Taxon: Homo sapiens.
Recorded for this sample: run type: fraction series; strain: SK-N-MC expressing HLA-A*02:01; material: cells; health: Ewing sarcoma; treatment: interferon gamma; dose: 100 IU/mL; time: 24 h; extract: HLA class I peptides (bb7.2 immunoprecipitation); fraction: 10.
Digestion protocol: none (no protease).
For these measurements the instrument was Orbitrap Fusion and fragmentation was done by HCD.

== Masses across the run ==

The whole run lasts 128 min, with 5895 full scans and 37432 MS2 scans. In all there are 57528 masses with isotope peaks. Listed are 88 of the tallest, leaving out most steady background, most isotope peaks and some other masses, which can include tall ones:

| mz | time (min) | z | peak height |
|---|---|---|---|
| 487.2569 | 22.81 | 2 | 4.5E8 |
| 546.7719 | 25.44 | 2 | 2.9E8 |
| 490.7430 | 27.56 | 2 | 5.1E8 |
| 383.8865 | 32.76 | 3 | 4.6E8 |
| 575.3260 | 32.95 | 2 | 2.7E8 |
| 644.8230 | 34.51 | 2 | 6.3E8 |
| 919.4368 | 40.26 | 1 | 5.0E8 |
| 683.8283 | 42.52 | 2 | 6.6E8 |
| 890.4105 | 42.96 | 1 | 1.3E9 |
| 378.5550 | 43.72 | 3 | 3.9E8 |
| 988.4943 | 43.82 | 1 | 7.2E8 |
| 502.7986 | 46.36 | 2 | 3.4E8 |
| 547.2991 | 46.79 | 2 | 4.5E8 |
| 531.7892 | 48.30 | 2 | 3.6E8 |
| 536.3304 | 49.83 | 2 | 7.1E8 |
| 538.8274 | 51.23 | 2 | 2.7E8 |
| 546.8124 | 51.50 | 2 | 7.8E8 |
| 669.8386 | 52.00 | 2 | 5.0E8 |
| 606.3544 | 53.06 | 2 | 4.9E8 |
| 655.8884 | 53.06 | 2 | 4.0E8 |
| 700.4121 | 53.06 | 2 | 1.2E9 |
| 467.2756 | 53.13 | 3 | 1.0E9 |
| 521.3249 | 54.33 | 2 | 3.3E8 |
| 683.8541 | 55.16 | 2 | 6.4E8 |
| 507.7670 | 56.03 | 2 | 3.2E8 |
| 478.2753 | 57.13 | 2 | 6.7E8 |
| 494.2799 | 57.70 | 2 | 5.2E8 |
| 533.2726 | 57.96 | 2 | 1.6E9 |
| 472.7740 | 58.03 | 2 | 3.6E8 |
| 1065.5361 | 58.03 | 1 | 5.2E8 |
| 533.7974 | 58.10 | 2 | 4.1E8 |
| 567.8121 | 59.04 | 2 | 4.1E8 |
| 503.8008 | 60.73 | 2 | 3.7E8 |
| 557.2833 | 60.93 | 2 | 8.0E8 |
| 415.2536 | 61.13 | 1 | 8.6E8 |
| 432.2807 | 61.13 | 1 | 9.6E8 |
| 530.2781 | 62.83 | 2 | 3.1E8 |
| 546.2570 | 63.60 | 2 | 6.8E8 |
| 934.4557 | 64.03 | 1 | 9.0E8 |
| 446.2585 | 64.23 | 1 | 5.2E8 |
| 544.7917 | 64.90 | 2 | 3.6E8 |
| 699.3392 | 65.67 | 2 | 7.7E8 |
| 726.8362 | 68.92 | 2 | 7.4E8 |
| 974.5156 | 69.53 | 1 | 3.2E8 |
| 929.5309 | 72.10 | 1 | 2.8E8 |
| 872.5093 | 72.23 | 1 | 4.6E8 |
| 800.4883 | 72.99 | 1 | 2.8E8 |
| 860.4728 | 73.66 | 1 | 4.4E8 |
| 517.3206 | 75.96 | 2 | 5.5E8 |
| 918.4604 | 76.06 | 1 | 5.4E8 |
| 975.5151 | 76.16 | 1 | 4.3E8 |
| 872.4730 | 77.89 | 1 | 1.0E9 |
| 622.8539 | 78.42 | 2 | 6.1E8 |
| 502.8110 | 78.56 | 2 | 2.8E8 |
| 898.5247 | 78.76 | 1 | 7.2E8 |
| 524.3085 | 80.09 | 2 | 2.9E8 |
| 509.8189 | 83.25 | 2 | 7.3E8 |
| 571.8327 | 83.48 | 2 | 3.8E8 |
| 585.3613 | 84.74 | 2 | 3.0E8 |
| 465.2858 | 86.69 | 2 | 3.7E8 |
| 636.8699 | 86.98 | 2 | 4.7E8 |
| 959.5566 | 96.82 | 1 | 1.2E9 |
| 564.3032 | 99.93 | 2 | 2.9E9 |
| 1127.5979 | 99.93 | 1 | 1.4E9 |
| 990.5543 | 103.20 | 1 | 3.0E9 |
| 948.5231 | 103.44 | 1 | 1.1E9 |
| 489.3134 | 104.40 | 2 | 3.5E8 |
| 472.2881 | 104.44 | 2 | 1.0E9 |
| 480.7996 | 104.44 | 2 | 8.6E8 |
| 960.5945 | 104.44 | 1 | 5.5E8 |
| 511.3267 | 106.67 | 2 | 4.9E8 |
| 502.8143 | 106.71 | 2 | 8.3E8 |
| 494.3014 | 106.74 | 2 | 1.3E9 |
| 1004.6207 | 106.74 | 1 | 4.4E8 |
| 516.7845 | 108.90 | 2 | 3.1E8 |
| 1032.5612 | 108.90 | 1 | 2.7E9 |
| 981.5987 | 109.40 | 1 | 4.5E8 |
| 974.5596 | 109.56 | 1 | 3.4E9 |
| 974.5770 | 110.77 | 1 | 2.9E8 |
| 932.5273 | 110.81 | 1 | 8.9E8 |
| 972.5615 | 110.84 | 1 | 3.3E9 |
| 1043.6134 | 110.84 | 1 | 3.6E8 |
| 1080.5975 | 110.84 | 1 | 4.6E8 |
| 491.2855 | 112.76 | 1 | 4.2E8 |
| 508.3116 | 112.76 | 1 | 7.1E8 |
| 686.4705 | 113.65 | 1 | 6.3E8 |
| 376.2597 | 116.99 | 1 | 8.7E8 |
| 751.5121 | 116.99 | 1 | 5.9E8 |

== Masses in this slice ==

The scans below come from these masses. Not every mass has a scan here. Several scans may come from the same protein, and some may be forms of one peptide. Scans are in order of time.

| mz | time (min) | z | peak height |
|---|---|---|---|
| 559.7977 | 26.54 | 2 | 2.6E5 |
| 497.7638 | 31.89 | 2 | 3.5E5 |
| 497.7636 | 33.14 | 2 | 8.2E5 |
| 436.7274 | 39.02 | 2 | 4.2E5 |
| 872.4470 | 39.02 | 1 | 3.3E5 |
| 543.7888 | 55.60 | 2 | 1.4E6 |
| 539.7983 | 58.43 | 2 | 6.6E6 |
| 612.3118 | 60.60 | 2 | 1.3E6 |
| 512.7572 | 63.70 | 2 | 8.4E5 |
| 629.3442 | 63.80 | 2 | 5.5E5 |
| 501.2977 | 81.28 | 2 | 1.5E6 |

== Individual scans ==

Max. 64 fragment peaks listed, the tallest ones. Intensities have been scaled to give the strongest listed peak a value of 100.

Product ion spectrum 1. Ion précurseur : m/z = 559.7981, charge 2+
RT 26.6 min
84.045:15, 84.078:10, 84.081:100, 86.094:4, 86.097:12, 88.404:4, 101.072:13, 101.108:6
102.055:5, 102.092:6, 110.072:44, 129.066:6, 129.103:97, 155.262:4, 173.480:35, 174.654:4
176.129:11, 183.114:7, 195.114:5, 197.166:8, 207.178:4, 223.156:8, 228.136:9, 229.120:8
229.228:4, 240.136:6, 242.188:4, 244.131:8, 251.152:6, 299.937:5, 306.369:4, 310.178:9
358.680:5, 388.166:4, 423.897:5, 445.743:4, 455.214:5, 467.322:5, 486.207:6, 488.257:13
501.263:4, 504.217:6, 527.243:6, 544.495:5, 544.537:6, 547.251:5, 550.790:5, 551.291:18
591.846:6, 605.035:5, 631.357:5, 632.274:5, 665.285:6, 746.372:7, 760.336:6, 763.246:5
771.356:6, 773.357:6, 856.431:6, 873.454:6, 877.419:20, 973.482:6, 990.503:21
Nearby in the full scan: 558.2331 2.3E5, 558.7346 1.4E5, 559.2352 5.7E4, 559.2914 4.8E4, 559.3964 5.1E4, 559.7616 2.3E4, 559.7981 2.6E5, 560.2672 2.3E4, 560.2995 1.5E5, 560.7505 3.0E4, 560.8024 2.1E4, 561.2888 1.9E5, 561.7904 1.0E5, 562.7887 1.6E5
What it could be:
  KLMDKEQQV (99%)
From: Early endosome antigen 1 (EEA1, Q15075)
Annotation:
* 746.372 = y6
* 877.419 = y7
* 990.503 = y8
* 242.188 = b2
* 488.257 = b4
* 873.454 = b7
* 501.263 = b8^2
* 228.136 = y2-18
* 229.120 = y2-17
* 973.482 = y8-17
* 856.431 = b7-17
* 101.108 = a1
* 550.790 = precursor-18^2
* 551.291 = precursor-17^2
* 84.045 = Imm-E-18
* 84.081 = Imm-K-17
* 86.097 = Imm-L/I
* 101.072 = Imm-Q
* 102.055 = Imm-E

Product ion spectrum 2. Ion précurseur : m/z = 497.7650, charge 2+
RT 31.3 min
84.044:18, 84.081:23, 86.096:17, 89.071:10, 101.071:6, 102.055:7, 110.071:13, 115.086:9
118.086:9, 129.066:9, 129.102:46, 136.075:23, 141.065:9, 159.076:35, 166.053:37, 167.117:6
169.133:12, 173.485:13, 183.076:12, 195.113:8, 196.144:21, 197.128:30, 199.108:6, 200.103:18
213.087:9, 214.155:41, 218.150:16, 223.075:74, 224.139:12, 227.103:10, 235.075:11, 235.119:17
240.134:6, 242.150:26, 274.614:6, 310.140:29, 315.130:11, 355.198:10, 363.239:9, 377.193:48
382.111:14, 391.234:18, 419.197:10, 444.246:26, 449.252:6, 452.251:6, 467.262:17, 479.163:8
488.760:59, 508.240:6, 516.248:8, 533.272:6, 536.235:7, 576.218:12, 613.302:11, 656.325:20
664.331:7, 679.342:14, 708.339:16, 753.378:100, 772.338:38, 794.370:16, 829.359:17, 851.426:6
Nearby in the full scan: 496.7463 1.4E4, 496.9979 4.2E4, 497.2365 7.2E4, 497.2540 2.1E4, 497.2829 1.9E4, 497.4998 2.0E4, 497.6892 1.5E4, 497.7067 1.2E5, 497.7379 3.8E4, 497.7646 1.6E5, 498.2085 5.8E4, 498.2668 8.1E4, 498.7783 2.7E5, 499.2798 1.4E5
What it could be:
  QLPPDPEKA (99%)
From: Inactive tyrosine-protein kinase PEAK1 (PEAK1, Q9H792)
Annotation:
* 218.150 = y2
* 444.246 = y4
* 656.325 = y6
* 753.378 = y7
* 377.193 = y7^2
* 242.150 = b2
* 224.139 = b2-18
* 533.272 = b5-18
* 101.071 = a1
* 214.155 = a2
* 488.760 = precursor-18^2
* 310.140 = int. PPD
* 355.198 = int. PEK
* 536.235 = int. PPDPE
* 664.331 = int. PPDPEK
* 84.044 = Imm-E-18
* 84.081 = Imm-K-17
* 86.096 = Imm-L/I
* 102.055 = Imm-E

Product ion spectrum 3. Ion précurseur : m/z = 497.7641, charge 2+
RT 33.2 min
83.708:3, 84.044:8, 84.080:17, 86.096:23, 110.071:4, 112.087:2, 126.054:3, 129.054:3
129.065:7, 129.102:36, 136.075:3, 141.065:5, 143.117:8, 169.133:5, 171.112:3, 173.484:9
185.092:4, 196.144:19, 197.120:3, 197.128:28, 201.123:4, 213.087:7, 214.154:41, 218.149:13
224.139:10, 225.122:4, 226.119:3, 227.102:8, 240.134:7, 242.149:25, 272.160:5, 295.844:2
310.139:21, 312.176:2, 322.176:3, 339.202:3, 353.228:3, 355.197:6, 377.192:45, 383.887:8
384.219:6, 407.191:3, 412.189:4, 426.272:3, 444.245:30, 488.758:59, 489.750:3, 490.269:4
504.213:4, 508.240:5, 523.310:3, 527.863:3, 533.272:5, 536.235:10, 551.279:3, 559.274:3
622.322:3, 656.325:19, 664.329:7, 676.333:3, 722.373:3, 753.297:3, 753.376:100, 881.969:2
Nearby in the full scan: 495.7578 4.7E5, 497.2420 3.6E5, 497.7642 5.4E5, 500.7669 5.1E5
Same precursor as scan 2, but 2 min later. Shared peaks include that scan's b2, y2, y4, y6, y7 and y7^2.
What it could be:
  QLPPDPEKA (99%)
From: Inactive tyrosine-protein kinase PEAK1 (PEAK1, Q9H792)
Annotation:
* 218.149 = y2
* 444.245 = y4
* 559.274 = y5
* 656.325 = y6
* 753.376 = y7
* 377.192 = y7^2
* 242.149 = b2
* 339.202 = b3
* 551.279 = b5
* 201.123 = y2-17
* 224.139 = b2-18
* 225.122 = b2-17
* 322.176 = b3-17
* 533.272 = b5-18
* 214.154 = a2
* 488.758 = precursor-18^2
* 185.092 = int. PD-28
* 213.087 = int. PD
* 227.102 = int. PE
* 310.139 = int. PPD
* 355.197 = int. PEK
* 407.191 = int. PPDP
* 536.235 = int. PPDPE
* 664.329 = int. PPDPEK
* 84.044 = Imm-E-18
* 84.080 = Imm-K-17
* 86.096 = Imm-L/I

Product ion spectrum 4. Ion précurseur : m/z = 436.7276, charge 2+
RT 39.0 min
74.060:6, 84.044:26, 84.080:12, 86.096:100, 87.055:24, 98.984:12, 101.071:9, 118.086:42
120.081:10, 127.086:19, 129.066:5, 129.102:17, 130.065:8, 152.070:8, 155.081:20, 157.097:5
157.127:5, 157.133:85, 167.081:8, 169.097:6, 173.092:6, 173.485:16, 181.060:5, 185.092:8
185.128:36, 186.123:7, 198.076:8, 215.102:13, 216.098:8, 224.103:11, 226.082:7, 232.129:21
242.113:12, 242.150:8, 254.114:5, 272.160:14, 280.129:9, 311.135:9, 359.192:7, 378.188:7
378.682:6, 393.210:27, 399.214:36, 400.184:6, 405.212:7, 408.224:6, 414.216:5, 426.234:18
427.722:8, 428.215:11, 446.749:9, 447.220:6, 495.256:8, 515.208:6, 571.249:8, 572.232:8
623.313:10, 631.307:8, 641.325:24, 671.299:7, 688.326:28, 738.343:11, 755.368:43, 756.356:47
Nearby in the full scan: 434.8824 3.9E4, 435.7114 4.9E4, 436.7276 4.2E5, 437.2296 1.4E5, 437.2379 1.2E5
What it could be:
  ALGPSSQNV (99%)
From: General transcription factor IIF subunit 1 (GTF2F1, P35269)
Annotation:
* 118.086 = y1
* 232.129 = y2
* 447.220 = y4
* 631.307 = y6
* 688.326 = y7
* 185.128 = b2
* 242.150 = b3
* 426.234 = b5
* 641.325 = b7
* 755.368 = b8
* 215.102 = y2-17
* 671.299 = y7-17
* 408.224 = b5-18
* 495.256 = b6-18
* 623.313 = b7-18
* 738.343 = b8-17
* 157.133 = a2
* 427.722 = precursor-18^2
* 428.215 = precursor-17^2
* 127.086 = int. GP-28
* 155.081 = int. GP
* 157.097 = int. PS-28
* 167.081 = int. PS-18
* 185.092 = int. PS
* 216.098 = int. SQ
* 224.103 = int. GPS-18
* 242.113 = int. GPS
* 400.184 = int. PSSQ
* 84.044 = Imm-Q-17
* 86.096 = Imm-L/I
* 87.055 = Imm-N
* 101.071 = Imm-Q

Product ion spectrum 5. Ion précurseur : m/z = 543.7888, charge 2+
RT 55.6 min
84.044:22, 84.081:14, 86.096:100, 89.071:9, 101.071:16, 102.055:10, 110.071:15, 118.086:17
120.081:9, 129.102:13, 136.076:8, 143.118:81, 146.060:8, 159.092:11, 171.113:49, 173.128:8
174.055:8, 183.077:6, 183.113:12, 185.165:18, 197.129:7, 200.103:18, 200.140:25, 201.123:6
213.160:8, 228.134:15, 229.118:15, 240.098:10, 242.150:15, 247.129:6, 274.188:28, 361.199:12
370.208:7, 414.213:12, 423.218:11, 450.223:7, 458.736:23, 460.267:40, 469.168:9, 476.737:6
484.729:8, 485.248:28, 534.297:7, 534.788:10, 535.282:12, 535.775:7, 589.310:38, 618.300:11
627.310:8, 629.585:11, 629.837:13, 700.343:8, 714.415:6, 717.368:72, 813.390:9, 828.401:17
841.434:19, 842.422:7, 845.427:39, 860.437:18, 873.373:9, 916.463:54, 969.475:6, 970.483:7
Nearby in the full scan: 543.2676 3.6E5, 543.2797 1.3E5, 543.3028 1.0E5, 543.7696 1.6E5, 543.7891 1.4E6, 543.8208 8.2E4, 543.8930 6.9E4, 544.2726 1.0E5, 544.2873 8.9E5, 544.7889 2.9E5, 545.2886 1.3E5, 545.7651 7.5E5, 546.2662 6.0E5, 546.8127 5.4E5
What it could be:
  GLAQQEWRV (99%)
From: Proteasome activator complex subunit 4 (PSME4, Q14997)
Annotation:
* 118.086 = y1
* 274.188 = y2
* 460.267 = y3
* 589.310 = y4
* 717.368 = y5
* 845.427 = y6
* 423.218 = y6^2
* 916.463 = y7
* 458.736 = y7^2
* 171.113 = b2
* 242.150 = b3
* 370.208 = b4
* 627.310 = b6
* 813.390 = b7
* 485.248 = b8^2
* 700.343 = y5-17
* 828.401 = y6-17
* 414.213 = y6-18^2
* 450.223 = y7-17^2
* 476.737 = b8-17^2
* 143.118 = a2
* 534.788 = precursor-18^2
* 200.103 = int. AQ
* 84.044 = Imm-E-18
* 86.096 = Imm-L/I
* 101.071 = Imm-Q
* 102.055 = Imm-E
* 159.092 = Imm-W

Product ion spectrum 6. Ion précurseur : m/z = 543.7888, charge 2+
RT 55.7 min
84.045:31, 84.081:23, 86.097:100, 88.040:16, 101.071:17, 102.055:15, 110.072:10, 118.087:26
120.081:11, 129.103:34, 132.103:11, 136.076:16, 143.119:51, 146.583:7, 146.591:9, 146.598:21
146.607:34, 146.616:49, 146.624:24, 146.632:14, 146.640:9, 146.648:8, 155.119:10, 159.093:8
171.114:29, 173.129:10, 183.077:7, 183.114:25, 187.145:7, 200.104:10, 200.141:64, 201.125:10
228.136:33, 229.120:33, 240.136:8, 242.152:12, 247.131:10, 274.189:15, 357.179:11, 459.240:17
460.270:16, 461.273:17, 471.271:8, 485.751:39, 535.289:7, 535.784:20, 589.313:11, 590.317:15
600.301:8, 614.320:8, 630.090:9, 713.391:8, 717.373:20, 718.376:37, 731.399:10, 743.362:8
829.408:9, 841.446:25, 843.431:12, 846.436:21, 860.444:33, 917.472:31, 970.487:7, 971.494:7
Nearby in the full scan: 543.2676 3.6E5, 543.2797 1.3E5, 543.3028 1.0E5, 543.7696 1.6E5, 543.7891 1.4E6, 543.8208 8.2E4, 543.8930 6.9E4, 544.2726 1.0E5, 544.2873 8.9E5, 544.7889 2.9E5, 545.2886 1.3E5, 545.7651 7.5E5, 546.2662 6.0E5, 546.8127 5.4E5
The same precursor as scan 5 and at about the same time. The peaks in common include that scan's b2, b3, y1, y2, y3, y4 and y5.
What it could be:
  GLAQQEWRV (99%)
From: Proteasome activator complex subunit 4 (PSME4, Q14997)
Annotation:
* 118.087 = y1
* 274.189 = y2
* 460.270 = y3
* 589.313 = y4
* 717.373 = y5
* 171.114 = b2
* 242.152 = b3
* 143.119 = a2
* 84.045 = Imm-E-18
* 86.097 = Imm-L/I
* 101.071 = Imm-Q
* 102.055 = Imm-E
* 159.093 = Imm-W
Probably co-isolated: NLEKDLQEV/2 at m/z 544.29, with b2 228.136, y2 247.131, b3 357.179, b5 600.301, b6 713.391, y6 731.399, b7 841.446, y7 860.444, b8 970.487

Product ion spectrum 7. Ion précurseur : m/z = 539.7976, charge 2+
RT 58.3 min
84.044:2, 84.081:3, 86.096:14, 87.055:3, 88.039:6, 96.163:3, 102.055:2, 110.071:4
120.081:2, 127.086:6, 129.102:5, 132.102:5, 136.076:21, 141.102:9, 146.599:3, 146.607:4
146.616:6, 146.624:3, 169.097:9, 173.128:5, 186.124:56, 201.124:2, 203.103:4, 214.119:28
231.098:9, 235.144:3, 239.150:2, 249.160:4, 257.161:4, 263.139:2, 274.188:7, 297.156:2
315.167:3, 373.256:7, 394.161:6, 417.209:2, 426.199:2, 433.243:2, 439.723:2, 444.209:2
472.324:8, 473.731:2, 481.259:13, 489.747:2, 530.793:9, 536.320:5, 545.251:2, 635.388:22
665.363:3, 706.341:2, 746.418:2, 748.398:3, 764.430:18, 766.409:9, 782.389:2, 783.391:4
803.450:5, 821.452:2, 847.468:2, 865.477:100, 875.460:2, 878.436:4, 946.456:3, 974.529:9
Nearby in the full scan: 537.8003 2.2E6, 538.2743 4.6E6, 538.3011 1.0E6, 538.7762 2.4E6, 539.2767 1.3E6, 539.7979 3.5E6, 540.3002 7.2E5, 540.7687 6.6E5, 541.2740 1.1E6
What it could be:
  NVTEYVVRV (99%)
From: General transcription factor IIF subunit 1 (GTF2F1, P35269)
Annotation:
* 274.188 = y2
* 373.256 = y3
* 472.324 = y4
* 635.388 = y5
* 764.430 = y6
* 865.477 = y7
* 433.243 = y7^2
* 214.119 = b2
* 315.167 = b3
* 444.209 = b4
* 706.341 = b6
* 481.259 = b8^2
* 257.161 = y2-17
* 746.418 = y6-18
* 847.468 = y7-18
* 297.156 = b3-18
* 426.199 = b4-18
* 87.055 = a1
* 186.124 = a2
* 530.793 = precursor-18^2
* 173.128 = int. VT-28
* 201.124 = int. VT
* 203.103 = int. TE-28
* 231.098 = int. TE
* 235.144 = int. YV-28
* 263.139 = int. YV
* 394.161 = int. TEY
* 84.044 = Imm-E-18
* 102.055 = Imm-E
* 136.076 = Imm-Y

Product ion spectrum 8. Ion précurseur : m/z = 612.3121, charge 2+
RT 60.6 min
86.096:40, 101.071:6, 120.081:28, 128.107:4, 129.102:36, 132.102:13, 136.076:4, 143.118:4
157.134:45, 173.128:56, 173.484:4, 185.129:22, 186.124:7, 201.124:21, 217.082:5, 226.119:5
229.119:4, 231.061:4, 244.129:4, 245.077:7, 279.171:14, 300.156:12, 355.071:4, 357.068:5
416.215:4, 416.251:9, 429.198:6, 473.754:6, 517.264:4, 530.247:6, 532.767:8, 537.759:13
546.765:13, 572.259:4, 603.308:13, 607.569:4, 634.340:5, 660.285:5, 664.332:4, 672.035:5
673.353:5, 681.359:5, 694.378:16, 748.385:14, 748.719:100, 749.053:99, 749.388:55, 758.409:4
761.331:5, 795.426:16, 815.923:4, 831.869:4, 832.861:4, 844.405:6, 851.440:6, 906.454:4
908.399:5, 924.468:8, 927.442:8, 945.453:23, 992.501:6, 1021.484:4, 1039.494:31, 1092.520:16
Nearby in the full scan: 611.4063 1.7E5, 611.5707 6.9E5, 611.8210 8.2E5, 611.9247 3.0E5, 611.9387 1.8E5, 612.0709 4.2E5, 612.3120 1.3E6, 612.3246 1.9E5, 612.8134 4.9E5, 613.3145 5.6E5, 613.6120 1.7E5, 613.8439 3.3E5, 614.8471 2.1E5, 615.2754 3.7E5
What it could be:
  ALDETGKETFL (99%)
From: Zinc finger protein 407 (ZNF407, Q9C0G0)
Annotation:
* 132.102 = y1
* 279.171 = y2
* 694.378 = y6
* 795.426 = y7
* 924.468 = y8
* 1039.494 = y9
* 185.129 = b2
* 300.156 = b3
* 429.198 = b4
* 530.247 = b5
* 844.405 = b8
* 945.453 = b9
* 1092.520 = b10
* 546.765 = b10^2
* 906.454 = y8-18
* 1021.484 = y9-18
* 927.442 = b9-18
* 537.759 = b10-18^2
* 157.134 = a2
* 603.308 = precursor-18^2
* 416.215 = int. ETGK
* 86.096 = Imm-L/I
* 120.081 = Imm-F

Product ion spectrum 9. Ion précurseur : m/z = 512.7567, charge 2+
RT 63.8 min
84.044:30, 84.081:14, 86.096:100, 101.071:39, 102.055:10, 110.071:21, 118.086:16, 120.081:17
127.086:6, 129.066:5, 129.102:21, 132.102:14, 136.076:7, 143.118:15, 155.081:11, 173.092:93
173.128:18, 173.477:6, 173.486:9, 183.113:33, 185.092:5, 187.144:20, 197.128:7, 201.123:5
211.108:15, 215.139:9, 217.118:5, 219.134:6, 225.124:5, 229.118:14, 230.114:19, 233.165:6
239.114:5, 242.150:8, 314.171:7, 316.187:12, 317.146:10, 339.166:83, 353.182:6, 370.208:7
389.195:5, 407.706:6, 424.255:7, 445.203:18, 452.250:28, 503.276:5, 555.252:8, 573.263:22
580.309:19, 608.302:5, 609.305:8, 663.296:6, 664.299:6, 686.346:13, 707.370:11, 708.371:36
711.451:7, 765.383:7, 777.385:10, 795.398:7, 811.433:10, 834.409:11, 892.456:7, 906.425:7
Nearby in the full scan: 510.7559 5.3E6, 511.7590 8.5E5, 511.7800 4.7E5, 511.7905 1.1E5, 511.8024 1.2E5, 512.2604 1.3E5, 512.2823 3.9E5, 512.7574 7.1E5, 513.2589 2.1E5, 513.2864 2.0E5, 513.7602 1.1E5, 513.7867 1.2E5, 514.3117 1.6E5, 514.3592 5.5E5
What it could be:
  (pyro)-QVQLQQSGPG (99%)
From: Immunoglobulin heavy variable 6-1 (IGHV6-1, A0A0B4J1U7)
Annotation:
* 173.092 = y2
* 230.114 = y3
* 317.146 = y4
* 445.203 = y5
* 573.263 = y6
* 686.346 = y7
* 211.108 = b2
* 339.166 = b3
* 452.250 = b4
* 580.309 = b5
* 708.371 = b6
* 795.398 = b7
* 155.081 = y2-18
* 555.252 = y6-18
* 777.385 = b7-18
* 834.409 = b8-18
* 84.044 = a1
* 183.113 = a2
* 424.255 = a4
* 242.150 = int. QL
* 370.208 = int. QLQ
* 86.096 = Imm-L/I
* 101.071 = Imm-Q

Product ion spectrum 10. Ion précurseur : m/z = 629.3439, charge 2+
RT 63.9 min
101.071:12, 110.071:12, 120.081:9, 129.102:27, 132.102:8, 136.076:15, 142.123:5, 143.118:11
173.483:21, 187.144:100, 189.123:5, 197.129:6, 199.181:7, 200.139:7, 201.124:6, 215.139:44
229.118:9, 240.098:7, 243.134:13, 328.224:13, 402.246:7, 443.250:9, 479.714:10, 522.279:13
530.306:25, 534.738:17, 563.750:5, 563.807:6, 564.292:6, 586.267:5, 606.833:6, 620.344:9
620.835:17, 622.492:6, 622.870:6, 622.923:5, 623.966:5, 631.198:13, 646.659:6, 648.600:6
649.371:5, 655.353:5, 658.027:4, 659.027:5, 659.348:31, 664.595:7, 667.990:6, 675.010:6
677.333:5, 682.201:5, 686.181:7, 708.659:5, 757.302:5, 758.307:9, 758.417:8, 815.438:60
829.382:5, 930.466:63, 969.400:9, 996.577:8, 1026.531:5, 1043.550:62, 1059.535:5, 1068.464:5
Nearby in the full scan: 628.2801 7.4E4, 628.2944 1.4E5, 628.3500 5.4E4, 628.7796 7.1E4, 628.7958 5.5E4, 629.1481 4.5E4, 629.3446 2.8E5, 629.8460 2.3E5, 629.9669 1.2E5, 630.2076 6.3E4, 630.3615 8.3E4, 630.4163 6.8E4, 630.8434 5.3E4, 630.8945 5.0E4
What it could be:
  TLLDGVEQRNL (99%)
From: Proteasome activator complex subunit 4 (PSME4, Q14997)
Annotation:
* 132.102 = y1
* 402.246 = y3
* 530.306 = y4
* 659.348 = y5
* 758.417 = y6
* 815.438 = y7
* 930.466 = y8
* 1043.550 = y9
* 522.279 = y9^2
* 215.139 = b2
* 328.224 = b3
* 443.250 = b4
* 229.118 = y2-17
* 1026.531 = y9-17
* 197.129 = b2-18
* 187.144 = a2
* 620.344 = precursor-18^2
* 620.835 = precursor-17^2
* 101.071 = Imm-Q

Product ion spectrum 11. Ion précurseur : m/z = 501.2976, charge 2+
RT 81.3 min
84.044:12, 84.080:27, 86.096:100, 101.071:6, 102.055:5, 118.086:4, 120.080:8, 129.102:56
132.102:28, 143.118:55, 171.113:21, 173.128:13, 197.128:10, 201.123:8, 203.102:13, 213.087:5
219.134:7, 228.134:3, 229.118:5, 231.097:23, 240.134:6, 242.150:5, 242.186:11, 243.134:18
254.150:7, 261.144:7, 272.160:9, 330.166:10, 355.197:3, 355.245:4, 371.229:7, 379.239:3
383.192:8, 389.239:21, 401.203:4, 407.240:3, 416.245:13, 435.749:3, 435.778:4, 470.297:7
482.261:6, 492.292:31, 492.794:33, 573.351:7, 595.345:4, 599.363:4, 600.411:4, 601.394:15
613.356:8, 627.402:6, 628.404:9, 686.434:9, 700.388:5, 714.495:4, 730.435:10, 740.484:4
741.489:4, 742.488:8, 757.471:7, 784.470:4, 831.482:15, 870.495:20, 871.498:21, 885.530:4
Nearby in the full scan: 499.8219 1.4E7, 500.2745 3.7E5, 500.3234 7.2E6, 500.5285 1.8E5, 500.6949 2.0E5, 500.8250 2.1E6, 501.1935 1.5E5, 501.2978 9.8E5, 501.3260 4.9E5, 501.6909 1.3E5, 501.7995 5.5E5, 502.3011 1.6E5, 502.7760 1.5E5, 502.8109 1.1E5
What it could be:
  GLTEVLKEI (99%)
From: Inactive tyrosine-protein kinase PEAK1 (PEAK1, Q9H792)
Annotation:
* 132.102 = y1
* 261.144 = y2
* 389.239 = y3
* 601.394 = y5
* 730.435 = y6
* 831.482 = y7
* 416.245 = y7^2
* 171.113 = b2
* 272.160 = b3
* 401.203 = b4
* 613.356 = b6
* 371.229 = b7^2
* 870.495 = b8
* 435.749 = b8^2
* 243.134 = y2-18
* 407.240 = y7-18^2
* 254.150 = b3-18
* 383.192 = b4-18
* 482.261 = b5-18
* 595.345 = b6-18
* 143.118 = a2
* 492.292 = precursor-18^2
* 201.123 = int. EV-28
* 203.102 = int. TE-28
* 213.087 = int. TE-18
* 229.118 = int. EV
* 231.097 = int. TE
* 242.186 = int. LK
* 330.166 = int. TEV
* 470.297 = int. EVLK
* 84.044 = Imm-E-18
* 84.080 = Imm-K-17
* 86.096 = Imm-L/I
* 102.055 = Imm-E
* 492.794 = precursor-18^2 iso1
* 871.498 = b8 iso1

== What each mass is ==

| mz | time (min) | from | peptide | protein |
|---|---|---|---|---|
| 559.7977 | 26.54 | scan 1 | KLMDKEQQV | EEA1 |
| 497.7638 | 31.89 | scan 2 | QLPPDPEKA | PEAK1 |
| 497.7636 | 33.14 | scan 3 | QLPPDPEKA | PEAK1 |
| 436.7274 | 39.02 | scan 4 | ALGPSSQNV | GTF2F1 |
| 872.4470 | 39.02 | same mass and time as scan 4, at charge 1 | ALGPSSQNV | GTF2F1 |
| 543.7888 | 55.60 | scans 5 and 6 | GLAQQEWRV | PSME4 |
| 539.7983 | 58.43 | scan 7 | NVTEYVVRV | GTF2F1 |
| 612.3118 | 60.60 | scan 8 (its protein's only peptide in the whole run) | ALDETGKETFL | ZNF407 (rests on one peptide) |
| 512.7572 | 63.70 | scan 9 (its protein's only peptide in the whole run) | (pyro)-QVQLQQSGPG | IGHV6-1 (rests on one peptide) |
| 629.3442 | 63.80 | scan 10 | TLLDGVEQRNL | PSME4 |
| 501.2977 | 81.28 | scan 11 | GLTEVLKEI | PEAK1 |

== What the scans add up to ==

- Scans 2, 3 and 11: 2 peptides of Inactive tyrosine-protein kinase PEAK1 (PEAK1, Q9H792). These scans cover residues 28-36 and 148-156 of its 1746 residues.
- Scans 4 and 7: 2 peptides of General transcription factor IIF subunit 1 (GTF2F1, P35269). These scans cover residues 3-18 of its 517 residues.
- Scans 5, 6 and 10: 2 peptides of Proteasome activator complex subunit 4 (PSME4, Q14997). These scans cover residues 1149-1159 and 1471-1479 of its 1843 residues.